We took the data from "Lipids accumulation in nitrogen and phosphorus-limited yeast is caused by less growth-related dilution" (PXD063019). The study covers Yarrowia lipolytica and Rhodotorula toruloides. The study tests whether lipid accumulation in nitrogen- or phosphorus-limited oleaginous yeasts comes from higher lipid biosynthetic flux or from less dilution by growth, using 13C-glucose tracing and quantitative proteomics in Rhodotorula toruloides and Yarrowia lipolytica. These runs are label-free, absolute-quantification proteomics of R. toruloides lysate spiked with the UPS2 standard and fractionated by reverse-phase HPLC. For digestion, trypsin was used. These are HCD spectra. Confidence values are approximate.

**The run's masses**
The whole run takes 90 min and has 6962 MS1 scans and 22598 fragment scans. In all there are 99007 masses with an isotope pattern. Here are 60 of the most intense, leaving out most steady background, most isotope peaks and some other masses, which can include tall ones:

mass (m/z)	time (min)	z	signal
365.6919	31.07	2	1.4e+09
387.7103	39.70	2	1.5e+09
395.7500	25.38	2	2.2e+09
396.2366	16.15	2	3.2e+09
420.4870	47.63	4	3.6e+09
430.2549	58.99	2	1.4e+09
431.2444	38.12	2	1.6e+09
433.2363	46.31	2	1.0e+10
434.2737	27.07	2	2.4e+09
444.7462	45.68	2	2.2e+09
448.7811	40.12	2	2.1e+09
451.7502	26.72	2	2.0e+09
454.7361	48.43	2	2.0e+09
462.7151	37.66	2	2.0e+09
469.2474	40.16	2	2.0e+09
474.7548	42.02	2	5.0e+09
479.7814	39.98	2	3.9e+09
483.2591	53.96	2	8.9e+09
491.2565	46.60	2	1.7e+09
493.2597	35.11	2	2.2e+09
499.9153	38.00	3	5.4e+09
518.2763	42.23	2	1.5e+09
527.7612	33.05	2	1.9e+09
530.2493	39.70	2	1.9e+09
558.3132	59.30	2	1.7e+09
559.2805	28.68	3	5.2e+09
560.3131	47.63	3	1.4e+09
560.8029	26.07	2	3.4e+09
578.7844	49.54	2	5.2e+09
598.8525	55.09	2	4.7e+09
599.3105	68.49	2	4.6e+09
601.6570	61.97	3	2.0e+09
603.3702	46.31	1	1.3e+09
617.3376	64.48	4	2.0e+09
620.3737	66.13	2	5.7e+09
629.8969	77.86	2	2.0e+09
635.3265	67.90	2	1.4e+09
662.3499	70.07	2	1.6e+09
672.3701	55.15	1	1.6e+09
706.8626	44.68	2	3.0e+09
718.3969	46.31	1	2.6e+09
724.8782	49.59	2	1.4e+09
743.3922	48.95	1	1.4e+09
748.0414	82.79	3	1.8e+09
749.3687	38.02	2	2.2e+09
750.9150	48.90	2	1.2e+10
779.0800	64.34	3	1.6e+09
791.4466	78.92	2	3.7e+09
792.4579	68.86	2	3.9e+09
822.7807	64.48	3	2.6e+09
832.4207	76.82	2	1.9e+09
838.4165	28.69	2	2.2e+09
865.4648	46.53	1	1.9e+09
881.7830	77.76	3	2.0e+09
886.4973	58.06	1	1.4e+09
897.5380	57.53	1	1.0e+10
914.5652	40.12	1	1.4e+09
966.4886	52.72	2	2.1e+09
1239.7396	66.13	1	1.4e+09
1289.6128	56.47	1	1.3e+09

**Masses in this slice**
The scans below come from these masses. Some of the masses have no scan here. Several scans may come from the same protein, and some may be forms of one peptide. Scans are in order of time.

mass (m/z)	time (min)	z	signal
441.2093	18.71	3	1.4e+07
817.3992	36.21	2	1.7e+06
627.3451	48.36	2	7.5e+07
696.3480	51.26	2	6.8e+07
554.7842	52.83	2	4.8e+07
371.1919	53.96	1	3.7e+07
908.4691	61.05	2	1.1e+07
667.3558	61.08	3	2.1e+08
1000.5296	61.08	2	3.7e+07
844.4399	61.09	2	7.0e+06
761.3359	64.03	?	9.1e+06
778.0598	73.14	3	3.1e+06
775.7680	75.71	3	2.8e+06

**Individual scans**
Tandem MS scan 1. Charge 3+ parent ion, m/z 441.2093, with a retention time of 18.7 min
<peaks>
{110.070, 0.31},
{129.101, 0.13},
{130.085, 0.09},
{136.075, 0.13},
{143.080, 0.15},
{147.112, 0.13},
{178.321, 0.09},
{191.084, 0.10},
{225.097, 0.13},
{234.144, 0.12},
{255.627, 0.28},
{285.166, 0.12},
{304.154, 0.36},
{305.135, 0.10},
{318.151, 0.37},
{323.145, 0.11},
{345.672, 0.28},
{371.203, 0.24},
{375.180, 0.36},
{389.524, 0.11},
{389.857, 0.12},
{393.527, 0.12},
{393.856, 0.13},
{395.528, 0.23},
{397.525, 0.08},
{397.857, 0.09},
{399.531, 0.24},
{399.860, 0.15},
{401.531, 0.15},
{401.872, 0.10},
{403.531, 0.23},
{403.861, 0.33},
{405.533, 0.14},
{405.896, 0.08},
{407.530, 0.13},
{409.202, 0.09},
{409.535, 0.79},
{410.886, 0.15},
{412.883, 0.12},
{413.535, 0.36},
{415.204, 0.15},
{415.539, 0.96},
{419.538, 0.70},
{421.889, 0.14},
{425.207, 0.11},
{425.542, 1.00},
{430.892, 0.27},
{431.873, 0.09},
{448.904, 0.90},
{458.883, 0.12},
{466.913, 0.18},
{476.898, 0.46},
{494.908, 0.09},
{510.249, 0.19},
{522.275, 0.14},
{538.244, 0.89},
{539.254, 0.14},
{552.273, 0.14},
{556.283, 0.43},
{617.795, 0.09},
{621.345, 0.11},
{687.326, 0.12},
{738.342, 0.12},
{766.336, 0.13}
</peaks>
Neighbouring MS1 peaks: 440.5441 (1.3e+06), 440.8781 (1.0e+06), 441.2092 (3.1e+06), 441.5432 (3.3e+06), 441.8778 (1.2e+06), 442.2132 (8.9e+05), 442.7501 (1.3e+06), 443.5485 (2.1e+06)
Top hit: SMRYPMNAHSK
Estimated probability: 99%
Lower-ranked matches: none close
Source protein: 26S proteasome non-ATPase regulatory subunit 3 (AAT19DRAFT_11805, A0A2S9ZVL0)
Marked peaks: b4 538.24 | y5 556.28 | b5++ 318.15 | b3 375.18 | immonium H 110.07 | y3 371.20 | a4 510.25 | y9++ 552.27 | y5-NH3 539.25 | b6 766.34 | immonium Y 136.08 | y1 147.11 | y1-H2O 129.10 | y2 234.14 | y6 687.33 | a6 738.34 | int(NAH) 323.15 | a2 191.08 | y1-NH3 130.09 | y10++ 617.80

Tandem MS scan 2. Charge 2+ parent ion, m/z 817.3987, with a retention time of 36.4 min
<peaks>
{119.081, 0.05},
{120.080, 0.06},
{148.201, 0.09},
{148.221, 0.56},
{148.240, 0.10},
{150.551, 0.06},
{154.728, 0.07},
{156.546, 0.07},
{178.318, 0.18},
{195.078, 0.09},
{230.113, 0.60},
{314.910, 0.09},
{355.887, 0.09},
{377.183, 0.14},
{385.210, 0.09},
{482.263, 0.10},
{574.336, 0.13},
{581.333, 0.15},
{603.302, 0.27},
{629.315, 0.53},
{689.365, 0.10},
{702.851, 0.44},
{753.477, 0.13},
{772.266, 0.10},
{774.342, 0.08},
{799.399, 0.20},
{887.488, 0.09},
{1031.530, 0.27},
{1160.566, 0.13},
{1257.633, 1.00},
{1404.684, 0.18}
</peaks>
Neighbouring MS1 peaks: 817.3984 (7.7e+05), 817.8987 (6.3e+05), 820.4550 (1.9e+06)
Top hit: TQFPEGSAQNSQLAR
Estimated probability: 90%
Lower-ranked matches: none close
Source protein: 26S proteasome non-ATPase regulatory subunit 3 (AAT19DRAFT_11805, A0A2S9ZVL0)
Marked peaks: y12 1257.63 | b2 230.11 | y12++ 629.32 | y13++ 702.85 | y10 1031.53 | y7-NH3 799.40 | y13 1404.68 | b3 377.18 | y5 574.34 | y11 1160.57 | immonium F 120.08

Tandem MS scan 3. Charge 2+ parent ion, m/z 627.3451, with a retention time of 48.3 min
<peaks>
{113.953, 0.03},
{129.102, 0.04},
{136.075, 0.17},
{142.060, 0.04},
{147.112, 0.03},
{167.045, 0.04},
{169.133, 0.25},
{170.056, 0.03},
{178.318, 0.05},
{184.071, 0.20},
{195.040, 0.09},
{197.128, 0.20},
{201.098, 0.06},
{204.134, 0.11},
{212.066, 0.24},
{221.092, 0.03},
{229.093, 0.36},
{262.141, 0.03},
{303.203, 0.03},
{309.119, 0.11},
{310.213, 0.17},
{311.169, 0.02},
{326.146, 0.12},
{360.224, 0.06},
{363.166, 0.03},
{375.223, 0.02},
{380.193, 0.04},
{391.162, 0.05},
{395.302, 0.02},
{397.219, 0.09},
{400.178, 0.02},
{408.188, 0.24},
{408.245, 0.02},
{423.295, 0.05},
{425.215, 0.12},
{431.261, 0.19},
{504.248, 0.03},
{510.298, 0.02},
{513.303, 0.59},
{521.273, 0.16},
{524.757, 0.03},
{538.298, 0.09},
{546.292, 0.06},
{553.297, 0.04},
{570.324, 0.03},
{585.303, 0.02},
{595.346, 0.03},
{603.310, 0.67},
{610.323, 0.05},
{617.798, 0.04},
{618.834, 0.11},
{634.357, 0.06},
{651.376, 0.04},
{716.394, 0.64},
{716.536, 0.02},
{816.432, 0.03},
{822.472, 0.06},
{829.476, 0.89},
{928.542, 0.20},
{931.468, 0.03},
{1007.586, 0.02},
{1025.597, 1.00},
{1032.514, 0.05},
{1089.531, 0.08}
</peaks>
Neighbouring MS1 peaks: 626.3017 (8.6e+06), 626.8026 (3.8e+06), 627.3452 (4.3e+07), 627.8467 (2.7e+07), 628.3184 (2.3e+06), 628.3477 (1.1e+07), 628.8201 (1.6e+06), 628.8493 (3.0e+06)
Top hit: NNPVLIGDAGVGK
Estimated probability: 99%
Lower-ranked matches: none close
Source protein: RHTO0S01e10836g1_1 (RHTO0S_01e10836g, A0A061AKZ3)
Marked peaks: y11 1025.60 | y9 829.48 | y7 603.31 | y8 716.39 | y11++ 513.30 | b2 229.09 | int(PV-CO) 169.13 | b4-NH3 408.19 | b2-NH3 212.07 | y10 928.54 | int(PV) 197.13 | y5 431.26 | int(PVL) 310.21 | b5-NH3 521.27 | b4 425.22 | b3 326.15 | p-NH3++ 618.83 | y2 204.13 | b3-NH3 309.12 | a4 397.22 | b5 538.30 | y6 546.29 | b6-NH3 634.36 | a2 201.10 | y4 360.22 | int(PVLI) 423.30 | b6 651.38 | y1-H2O 129.10 | y3 303.20 | int(PVLIGD) 595.35 | y12++ 570.32 | y1 147.11 | y11-H2O 1007.59 | int(NPV) 311.17 | y7-H2O 585.30

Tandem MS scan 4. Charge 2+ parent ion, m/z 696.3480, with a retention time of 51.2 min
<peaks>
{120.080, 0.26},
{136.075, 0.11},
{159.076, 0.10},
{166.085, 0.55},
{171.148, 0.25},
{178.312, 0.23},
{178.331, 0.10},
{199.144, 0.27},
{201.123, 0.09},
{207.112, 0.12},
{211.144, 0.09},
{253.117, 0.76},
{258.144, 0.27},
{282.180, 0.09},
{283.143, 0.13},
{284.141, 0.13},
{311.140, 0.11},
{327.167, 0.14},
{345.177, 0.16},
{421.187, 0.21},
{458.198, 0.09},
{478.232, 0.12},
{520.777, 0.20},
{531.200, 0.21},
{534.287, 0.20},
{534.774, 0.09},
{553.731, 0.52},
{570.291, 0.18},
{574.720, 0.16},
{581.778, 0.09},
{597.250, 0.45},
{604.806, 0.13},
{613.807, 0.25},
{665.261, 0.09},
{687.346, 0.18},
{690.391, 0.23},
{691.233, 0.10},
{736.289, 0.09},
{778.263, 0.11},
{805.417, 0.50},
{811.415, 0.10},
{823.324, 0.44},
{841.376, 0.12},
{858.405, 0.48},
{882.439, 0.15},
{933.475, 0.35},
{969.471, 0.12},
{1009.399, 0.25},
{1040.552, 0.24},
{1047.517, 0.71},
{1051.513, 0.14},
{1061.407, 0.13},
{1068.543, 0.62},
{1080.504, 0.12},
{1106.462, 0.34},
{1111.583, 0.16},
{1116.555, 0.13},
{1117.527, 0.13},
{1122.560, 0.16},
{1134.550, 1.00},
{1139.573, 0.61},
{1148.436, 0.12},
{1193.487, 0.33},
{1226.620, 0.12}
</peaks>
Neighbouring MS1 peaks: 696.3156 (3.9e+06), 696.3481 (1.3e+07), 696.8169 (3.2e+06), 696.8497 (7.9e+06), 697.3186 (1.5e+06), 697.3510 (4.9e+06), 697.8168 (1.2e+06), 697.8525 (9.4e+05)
Top hit: SGLSNQDRPIASF
Estimated probability: 99%
Lower-ranked matches: none close
Source protein: RHTO0S01e10836g1_1 (RHTO0S_01e10836g, A0A061AKZ3)
Marked peaks: y10 1134.55 | y2 253.12 | y9 1047.52 | b10 1068.54 | b11 1139.57 | y1 166.09 | y7 805.42 | b8 858.41 | y8 933.48 | b3 258.14 | immonium F 120.08 | b12++ 613.81 | y6 690.39 | y5 534.29 | b11++ 570.29 | p-H2O++ 687.35 | b4 345.18 | b11-NH3 1122.56 | a11 1111.58 | b4-H2O 327.17 | b10-NH3 1051.51 | y10-NH3 1117.53 | b12-H2O++ 604.81 | b8-NH3 841.38 | b9++ 478.23 | int(AS) 159.08 | int(LS) 201.12 | int(PIA) 282.18 | b10++ 534.77 | int(PI) 211.14

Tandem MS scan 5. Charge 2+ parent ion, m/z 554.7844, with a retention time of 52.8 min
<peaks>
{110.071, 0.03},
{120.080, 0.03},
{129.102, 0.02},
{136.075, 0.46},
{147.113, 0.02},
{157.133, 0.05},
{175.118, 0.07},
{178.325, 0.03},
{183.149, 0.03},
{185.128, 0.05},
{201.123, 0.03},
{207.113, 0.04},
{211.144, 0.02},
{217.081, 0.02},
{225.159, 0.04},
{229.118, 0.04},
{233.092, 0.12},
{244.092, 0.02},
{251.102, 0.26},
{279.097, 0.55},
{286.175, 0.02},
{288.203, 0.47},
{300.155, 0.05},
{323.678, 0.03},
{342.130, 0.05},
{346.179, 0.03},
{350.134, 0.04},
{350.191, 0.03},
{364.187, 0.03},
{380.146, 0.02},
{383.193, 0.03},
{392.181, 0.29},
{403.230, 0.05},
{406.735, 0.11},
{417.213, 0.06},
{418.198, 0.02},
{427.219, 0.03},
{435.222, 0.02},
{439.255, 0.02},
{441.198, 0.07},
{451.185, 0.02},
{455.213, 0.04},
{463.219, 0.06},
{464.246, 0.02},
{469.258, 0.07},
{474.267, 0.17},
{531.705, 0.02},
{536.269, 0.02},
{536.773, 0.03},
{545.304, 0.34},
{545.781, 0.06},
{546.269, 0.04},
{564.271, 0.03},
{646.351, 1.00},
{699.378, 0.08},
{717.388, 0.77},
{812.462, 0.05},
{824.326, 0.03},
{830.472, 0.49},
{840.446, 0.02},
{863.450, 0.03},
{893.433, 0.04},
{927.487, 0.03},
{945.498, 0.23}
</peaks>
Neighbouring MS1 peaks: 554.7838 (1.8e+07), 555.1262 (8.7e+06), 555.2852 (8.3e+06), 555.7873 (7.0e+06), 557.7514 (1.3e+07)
Top hit: YDLATAADLR
Estimated probability: 99%
Lower-ranked matches: none close
Source protein: RHTO0S01e10836g1_1 (RHTO0S_01e10836g, A0A061AKZ3)
Marked peaks: y6 646.35 | y7 717.39 | b2 279.10 | y8 830.47 | y2 288.20 | immonium Y 136.08 | y5 545.30 | b3 392.18 | a2 251.10 | y9 945.50 | y4 474.27 | y8-H2O++ 406.74 | y7-H2O 699.38 | y1 175.12 | p-H2O++ 545.78 | b4 463.22 | y8-H2O 812.46 | int(LA) 185.13 | y3 403.23 | int(DLA) 300.16 | int(LA-CO) 157.13 | int(DL) 229.12 | p-NH3++ 546.27 | a3 364.19 | int(DL-CO) 201.12 | b5 564.27 | y9-H2O 927.49 | y6++ 323.68 | y7-H2O++ 350.19 | y9-H2O++ 464.25 | a5 536.27 | a4 435.22 | int(LAT) 286.18

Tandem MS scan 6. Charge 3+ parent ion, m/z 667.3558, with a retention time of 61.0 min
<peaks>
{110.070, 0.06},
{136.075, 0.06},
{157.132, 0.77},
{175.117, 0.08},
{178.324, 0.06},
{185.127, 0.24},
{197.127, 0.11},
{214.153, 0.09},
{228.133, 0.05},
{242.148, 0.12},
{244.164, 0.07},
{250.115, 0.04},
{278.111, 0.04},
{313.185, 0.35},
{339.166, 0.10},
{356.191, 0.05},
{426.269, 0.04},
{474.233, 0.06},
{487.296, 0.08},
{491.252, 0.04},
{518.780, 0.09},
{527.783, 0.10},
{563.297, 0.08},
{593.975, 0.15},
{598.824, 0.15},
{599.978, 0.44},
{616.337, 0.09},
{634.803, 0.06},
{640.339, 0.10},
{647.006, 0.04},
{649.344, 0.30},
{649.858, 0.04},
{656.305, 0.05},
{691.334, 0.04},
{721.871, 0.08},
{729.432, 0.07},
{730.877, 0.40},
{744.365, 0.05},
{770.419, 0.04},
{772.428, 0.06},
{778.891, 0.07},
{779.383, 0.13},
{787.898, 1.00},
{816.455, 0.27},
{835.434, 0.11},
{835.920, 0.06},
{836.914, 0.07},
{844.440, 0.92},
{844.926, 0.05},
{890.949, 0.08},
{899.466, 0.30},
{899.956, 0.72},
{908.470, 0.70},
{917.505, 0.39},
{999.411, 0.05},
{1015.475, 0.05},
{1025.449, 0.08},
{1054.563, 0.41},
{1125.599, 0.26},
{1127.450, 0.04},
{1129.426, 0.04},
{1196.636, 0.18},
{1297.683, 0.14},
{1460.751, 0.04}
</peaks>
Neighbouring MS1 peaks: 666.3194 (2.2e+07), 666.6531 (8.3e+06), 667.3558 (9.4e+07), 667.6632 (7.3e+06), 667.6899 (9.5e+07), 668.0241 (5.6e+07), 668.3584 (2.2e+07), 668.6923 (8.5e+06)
Top hit: AIQLNYTAAHTSLEQAIR
Estimated probability: 99%
Lower-ranked matches: none close
Source protein: 26S proteasome non-ATPase regulatory subunit 3 (AAT19DRAFT_11805, A0A2S9ZVL0)
Marked peaks: y14++ 787.90 | y15++ 844.44 | a2 157.13 | y16-NH3++ 899.96 | y16++ 908.47 | y9 1054.56 | y13++ 730.88 | y8 917.51 | b3 313.19 | y16-H2O++ 899.47 | y12++ 649.34 | y7 816.46 | y10 1125.60 | b2 185.13 | y11 1196.64 | y11++ 598.82 | y12 1297.68 | y14-NH3++ 779.38 | int(IQ) 242.15 | y15-H2O++ 835.43 | y9++ 527.78 | y12-H2O++ 640.34 | int(IQ-CO) 214.15 | y5 616.34 | y9-H2O++ 518.78 | y1 175.12 | y10++ 563.30 | y13-H2O++ 721.87 | y4 487.30 | y14-H2O++ 778.89 | y6 729.43 | y15-NH3++ 835.92 | immonium H 110.07 | immonium Y 136.08 | int(QLN) 356.19 | int(LN) 228.13 | b4 426.27 | y13 1460.75 | int(NY) 278.11

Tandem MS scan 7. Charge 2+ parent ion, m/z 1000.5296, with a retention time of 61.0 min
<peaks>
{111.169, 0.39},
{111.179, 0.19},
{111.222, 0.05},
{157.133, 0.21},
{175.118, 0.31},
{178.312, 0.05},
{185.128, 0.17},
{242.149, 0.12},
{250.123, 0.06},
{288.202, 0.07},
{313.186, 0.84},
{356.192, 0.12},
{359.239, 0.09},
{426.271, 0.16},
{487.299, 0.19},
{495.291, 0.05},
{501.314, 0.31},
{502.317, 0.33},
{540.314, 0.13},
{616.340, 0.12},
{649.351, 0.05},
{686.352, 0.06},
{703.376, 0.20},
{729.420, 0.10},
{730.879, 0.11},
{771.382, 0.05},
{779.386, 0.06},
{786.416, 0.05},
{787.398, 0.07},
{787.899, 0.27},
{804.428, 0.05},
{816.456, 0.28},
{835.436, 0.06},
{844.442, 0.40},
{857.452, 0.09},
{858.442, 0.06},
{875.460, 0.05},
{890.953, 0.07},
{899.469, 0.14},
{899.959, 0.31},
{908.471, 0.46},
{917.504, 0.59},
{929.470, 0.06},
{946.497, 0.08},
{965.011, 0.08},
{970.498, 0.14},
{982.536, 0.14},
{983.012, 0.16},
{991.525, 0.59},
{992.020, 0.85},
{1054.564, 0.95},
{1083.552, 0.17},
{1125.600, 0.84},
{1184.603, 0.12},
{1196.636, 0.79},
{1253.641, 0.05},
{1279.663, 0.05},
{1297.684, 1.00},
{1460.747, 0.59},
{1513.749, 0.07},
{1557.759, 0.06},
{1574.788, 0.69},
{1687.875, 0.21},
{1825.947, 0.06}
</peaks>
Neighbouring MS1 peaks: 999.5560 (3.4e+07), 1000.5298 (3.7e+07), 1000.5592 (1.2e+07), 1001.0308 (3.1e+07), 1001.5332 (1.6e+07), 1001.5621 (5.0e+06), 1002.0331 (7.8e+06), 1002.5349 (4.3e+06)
The same neutral mass as scan 6, at another charge and at about the same time. Recurring here: scan 6's y11, y12, y12++, y13, y13++, y14++, y15++ and y16++.
Top hit: AIQLNYTAAHTSLEQAIR
Estimated probability: 99%
Lower-ranked matches: none close
Source protein: 26S proteasome non-ATPase regulatory subunit 3 (AAT19DRAFT_11805, A0A2S9ZVL0)
Marked peaks: y12 1297.68 | y9 1054.56 | p-NH3++ 992.02 | y10 1125.60 | b3 313.19 | y11 1196.64 | y14 1574.79 | y8 917.50 | y13 1460.75 | p-H2O++ 991.53 | y16++ 908.47 | y15++ 844.44 | y1 175.12 | y16-NH3++ 899.96 | y7 816.46 | y14++ 787.90 | y15 1687.88 | a2 157.13 | b6 703.38 | y4 487.30 | b2 185.13 | b10 1083.55 | b4 426.27 | y16-H2O++ 899.47 | b5 540.31 | b11 1184.60 | int(IQ) 242.15 | y5 616.34 | int(QLN) 356.19 | y13++ 730.88 | y6 729.42 | y3 359.24 | b8-H2O 857.45 | b9 946.50 | y17++ 965.01 | y2 288.20 | b14 1513.75 | b7-NH3 787.40 | b6-NH3 686.35 | b8-NH3 858.44 | y15-H2O++ 835.44 | y14-NH3 1557.76 | b17 1825.95 | y14-NH3++ 779.39 | b9-NH3 929.47 | y12-H2O 1279.66 | b8 875.46 | y12++ 649.35 | b7-H2O 786.42 | b7 804.43

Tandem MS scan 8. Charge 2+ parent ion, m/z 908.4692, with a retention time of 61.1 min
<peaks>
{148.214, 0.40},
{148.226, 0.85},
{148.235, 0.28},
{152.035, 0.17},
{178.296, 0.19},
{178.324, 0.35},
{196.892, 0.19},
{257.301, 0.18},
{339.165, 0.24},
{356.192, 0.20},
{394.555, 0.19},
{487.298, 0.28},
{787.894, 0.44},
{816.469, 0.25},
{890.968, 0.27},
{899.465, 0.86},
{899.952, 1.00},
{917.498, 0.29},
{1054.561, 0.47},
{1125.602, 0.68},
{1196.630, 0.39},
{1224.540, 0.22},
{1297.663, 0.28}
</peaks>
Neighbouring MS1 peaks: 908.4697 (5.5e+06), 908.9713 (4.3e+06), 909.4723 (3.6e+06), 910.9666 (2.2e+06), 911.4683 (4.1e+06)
Relative to scan 7, the neutral mass is about 184.12 Da lighter. Recurring here: scan 7's y4, y7, y8, y9, y10, y11, y12 and y14++. Shifted by that mass: scan 7's b5 to 356.19 (b3 here).
Top hit: QLNYTAAHTSLEQAIR
Estimated probability: 99%
Lower-ranked matches: none close
Source protein: 26S proteasome non-ATPase regulatory subunit 3 (AAT19DRAFT_11805, A0A2S9ZVL0)
Marked peaks: p-NH3++ 899.95 | p-H2O++ 899.47 | y10 1125.60 | y9 1054.56 | y14++ 787.89 | y11 1196.63 | y8 917.50 | y12 1297.66 | y4 487.30 | y7 816.47 | b3-NH3 339.17 | b3 356.19

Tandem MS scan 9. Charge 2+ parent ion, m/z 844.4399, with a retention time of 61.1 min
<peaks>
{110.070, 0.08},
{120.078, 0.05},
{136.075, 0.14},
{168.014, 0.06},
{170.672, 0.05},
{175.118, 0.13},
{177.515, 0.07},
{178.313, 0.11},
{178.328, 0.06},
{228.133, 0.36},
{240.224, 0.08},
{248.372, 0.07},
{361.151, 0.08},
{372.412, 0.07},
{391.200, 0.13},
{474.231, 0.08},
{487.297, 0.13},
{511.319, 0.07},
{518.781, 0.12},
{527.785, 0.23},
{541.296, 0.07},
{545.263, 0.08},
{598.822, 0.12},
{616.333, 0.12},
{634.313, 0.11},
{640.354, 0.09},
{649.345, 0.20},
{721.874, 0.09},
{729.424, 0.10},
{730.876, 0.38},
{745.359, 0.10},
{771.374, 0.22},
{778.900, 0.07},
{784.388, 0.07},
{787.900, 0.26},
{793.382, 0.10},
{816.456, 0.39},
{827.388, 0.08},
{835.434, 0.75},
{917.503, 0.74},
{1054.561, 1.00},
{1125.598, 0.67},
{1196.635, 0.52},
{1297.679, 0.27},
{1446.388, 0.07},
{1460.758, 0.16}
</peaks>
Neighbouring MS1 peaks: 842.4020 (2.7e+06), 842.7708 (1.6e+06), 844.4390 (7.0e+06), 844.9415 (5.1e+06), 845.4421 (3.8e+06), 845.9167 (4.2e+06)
Relative to scan 8, the neutral mass is about 128.06 Da lighter. Shared peaks include that scan's y4, y7, y8, y9, y10, y11, y12 and y14++. Shifted by that mass: scan 8's b3 to 228.13 (b2 here).
Top hit: LNYTAAHTSLEQAIR
Estimated probability: 99%
Lower-ranked matches: none close
Source protein: 26S proteasome non-ATPase regulatory subunit 3 (AAT19DRAFT_11805, A0A2S9ZVL0)
Marked peaks: y9 1054.56 | p-H2O++ 835.43 | y8 917.50 | y10 1125.60 | y11 1196.64 | y7 816.46 | y13++ 730.88 | b2 228.13 | y12 1297.68 | y14++ 787.90 | y9++ 527.79 | b7 771.37 | y12++ 649.35 | y13 1460.76 | immonium Y 136.08 | y1 175.12 | y4 487.30 | b3 391.20 | y11++ 598.82 | y9-H2O++ 518.78 | b6 634.31 | y6 729.42 | y13-H2O++ 721.87 | immonium H 110.07 | b4-H2O 474.23

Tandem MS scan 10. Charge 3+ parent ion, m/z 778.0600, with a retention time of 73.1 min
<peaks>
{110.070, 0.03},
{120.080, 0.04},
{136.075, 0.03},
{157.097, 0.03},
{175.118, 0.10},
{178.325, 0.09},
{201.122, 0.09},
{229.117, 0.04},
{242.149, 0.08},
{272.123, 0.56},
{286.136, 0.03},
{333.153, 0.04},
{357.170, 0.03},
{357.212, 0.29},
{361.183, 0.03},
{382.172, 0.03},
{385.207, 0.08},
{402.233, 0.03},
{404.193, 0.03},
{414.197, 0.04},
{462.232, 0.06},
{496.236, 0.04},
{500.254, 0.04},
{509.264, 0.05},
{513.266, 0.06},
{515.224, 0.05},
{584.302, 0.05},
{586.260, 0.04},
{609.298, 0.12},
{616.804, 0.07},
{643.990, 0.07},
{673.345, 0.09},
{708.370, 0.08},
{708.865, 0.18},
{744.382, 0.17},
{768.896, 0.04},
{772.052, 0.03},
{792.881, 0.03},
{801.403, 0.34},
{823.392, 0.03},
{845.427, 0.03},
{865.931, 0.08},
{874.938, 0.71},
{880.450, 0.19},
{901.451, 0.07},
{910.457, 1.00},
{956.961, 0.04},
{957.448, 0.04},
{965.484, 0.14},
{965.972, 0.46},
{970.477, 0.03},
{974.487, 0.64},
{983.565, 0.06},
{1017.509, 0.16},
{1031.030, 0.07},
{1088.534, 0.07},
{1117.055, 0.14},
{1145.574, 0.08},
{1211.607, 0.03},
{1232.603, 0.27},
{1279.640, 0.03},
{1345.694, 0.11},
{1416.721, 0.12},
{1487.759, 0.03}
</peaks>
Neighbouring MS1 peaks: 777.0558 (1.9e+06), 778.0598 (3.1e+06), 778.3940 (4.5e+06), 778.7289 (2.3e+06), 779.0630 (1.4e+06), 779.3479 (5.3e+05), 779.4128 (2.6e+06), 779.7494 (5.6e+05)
Top hit: VGDIQAFNAALSQHTAVFTADR
Estimated probability: 99%
Lower-ranked matches: none close
Source protein: 26S proteasome non-ATPase regulatory subunit 3 (AAT19DRAFT_11805, A0A2S9ZVL0)
Marked peaks: y17++ 910.46 | y16++ 874.94 | y18++ 974.49 | b3 272.12 | y18-NH3++ 965.97 | y15++ 801.40 | a4 357.21 | y11 1232.60 | y8 880.45 | y13++ 708.87 | y14++ 744.38 | y9 1017.51 | y21++ 1117.06 | y18-H2O++ 965.48 | y5 609.30 | y13 1416.72 | y12 1345.69 | y1 175.12 | int(LS) 201.12 | y12++ 673.35 | b4 385.21 | y16-H2O++ 865.93 | y6 708.37 | y10 1145.57 | int(IQ) 242.15 | y11++ 616.80 | y17-H2O++ 901.45 | y19++ 1031.03 | y20++ 1088.53 | b5 513.27 | y4 462.23 | y9++ 509.26 | b6 584.30 | immonium F 120.08 | int(GDIQ) 414.20 | b5-NH3 496.24 | y9-H2O++ 500.25 | int(DI) 229.12 | int(AFN) 333.15 | p-H2O+++ 772.05 | y14 1487.76 | immonium H 110.07 | int(AFNA) 404.19 | y3 361.18 | b2 157.10

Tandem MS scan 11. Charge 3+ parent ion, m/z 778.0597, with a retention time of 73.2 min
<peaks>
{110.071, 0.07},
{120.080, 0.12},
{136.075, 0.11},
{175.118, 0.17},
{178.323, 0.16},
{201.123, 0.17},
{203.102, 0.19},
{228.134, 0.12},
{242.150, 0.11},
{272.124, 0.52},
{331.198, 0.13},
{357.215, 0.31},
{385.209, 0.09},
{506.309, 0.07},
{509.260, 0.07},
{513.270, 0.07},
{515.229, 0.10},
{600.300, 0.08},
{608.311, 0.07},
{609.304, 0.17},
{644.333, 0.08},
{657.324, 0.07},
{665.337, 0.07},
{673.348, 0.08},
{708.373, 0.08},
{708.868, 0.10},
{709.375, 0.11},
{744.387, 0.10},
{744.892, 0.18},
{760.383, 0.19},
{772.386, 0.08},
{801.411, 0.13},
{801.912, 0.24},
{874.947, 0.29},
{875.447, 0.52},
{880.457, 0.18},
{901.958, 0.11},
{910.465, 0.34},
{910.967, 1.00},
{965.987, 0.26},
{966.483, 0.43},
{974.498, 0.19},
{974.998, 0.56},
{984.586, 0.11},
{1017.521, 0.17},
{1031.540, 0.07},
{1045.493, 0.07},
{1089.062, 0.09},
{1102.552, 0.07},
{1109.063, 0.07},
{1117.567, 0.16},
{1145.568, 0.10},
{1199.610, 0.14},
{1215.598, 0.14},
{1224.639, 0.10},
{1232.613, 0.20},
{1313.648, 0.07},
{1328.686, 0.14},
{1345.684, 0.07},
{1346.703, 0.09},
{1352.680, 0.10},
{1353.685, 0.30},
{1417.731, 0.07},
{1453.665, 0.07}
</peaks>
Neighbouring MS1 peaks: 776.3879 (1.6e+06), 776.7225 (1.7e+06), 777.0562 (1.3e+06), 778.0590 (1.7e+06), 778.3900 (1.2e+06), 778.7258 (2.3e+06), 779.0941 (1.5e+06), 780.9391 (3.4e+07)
Same precursor as scan 10 and at about the same time. Shared peaks include that scan's y12, y12++, y13++, y14++, y15++, y16++, y17++ and y18++.
Top hit: VGDIQAFNAALSQHTAVFTADR
Estimated probability: 99%
Lower-ranked matches: none close
Source protein: 26S proteasome non-ATPase regulatory subunit 3 (AAT19DRAFT_11805, A0A2S9ZVL0)
Marked peaks: b3 272.12 | y16++ M+1 875.45 | y18-NH3++ M+1 966.48 | y17++ 910.47 | a4 357.22 | y16++ 874.95 | y18-NH3++ 965.99 | y15++ M+1 801.91 | y11 1232.61 | y18++ 974.50 | y8 880.46 | y14++ M+1 744.89 | y1 175.12 | y9 1017.52 | y5 609.30 | y12-NH3 1328.69 | y11-NH3 1215.60 | y15++ 801.41 | immonium F 120.08 | y17-NH3++ 901.96 | y13++ M+1 709.38 | y14++ 744.39 | y13++ 708.87 | y10 1145.57 | b4 385.21 | p-NH3+++ 772.39 | y12++ 673.35 | y6 708.37 | y12 1345.68 | y9++ 509.26 | b5 513.27 | immonium H 110.07

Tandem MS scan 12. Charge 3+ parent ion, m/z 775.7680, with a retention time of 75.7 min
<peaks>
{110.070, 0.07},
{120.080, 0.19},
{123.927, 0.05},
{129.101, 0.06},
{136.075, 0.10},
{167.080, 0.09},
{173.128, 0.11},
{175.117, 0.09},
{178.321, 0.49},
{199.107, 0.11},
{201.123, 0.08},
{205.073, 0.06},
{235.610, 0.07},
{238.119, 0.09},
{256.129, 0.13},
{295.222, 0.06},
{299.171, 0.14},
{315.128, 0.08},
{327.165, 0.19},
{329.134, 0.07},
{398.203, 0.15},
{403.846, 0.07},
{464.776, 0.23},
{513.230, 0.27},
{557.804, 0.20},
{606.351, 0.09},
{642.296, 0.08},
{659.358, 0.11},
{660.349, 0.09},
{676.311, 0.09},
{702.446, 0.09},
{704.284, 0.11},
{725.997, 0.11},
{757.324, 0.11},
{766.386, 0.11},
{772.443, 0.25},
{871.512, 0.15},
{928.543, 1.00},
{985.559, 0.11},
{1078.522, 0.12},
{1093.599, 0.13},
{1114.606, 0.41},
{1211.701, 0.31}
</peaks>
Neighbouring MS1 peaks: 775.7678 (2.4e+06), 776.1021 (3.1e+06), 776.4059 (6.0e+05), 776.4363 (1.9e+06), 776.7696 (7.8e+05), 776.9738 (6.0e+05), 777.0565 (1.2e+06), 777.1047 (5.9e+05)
Top hit: RFQQVIVNEPSVPETISILR
Estimated probability: 90%
Lower-ranked matches: none close
Source protein: RHTO0S01e10836g1_1 (RHTO0S_01e10836g, A0A061AKZ3)
Marked peaks: y8 928.54 | b9 1114.61 | y11 1211.70 | b6 772.44 | y8++ 464.78 | b9++ 557.80 | immonium F 120.08 | b7 871.51 | int(IS-CO) 173.13 | b8 985.56 | b5 659.36 | y6 702.45 | y11++ 606.35 | y1 175.12 | int(IS) 201.12

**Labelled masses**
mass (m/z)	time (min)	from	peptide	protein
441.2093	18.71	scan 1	SMRYPMNAHSK	26S proteasome non-ATPase regulatory subunit 3 (A0A2S9ZVL0)
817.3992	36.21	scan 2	TQFPEGSAQNSQLAR	26S proteasome non-ATPase regulatory subunit 3 (A0A2S9ZVL0)
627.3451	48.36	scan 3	NNPVLIGDAGVGK	RHTO0S01e10836g1_1 (A0A061AKZ3)
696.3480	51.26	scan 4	SGLSNQDRPIASF	RHTO0S01e10836g1_1 (A0A061AKZ3)
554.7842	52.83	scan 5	YDLATAADLR	RHTO0S01e10836g1_1 (A0A061AKZ3)
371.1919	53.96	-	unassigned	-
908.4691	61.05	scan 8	QLNYTAAHTSLEQAIR	26S proteasome non-ATPase regulatory subunit 3 (A0A2S9ZVL0)
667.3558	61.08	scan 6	AIQLNYTAAHTSLEQAIR	26S proteasome non-ATPase regulatory subunit 3 (A0A2S9ZVL0)
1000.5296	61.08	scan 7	AIQLNYTAAHTSLEQAIR	26S proteasome non-ATPase regulatory subunit 3 (A0A2S9ZVL0)
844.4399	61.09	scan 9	LNYTAAHTSLEQAIR	26S proteasome non-ATPase regulatory subunit 3 (A0A2S9ZVL0)
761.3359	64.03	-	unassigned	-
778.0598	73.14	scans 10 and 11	VGDIQAFNAALSQHTAVFTADR	26S proteasome non-ATPase regulatory subunit 3 (A0A2S9ZVL0)
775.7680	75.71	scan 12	RFQQVIVNEPSVPETISILR	RHTO0S01e10836g1_1 (A0A061AKZ3)

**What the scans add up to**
- Scans 1, 2, 6, 7, 8, 9, 10 and 11: 6 peptides of 26S proteasome non-ATPase regulatory subunit 3 (AAT19DRAFT_11805, A0A2S9ZVL0). These scans cover residues 278-292, 302-319, 376-397 and 500-510 of its 565 residues.
- Scans 3, 4, 5 and 12: 4 peptides of RHTO0S01e10836g1_1 (RHTO0S_01e10836g, A0A061AKZ3). These scans cover residues 205-217, 336-355, 502-511 and 607-619 of its 910 residues.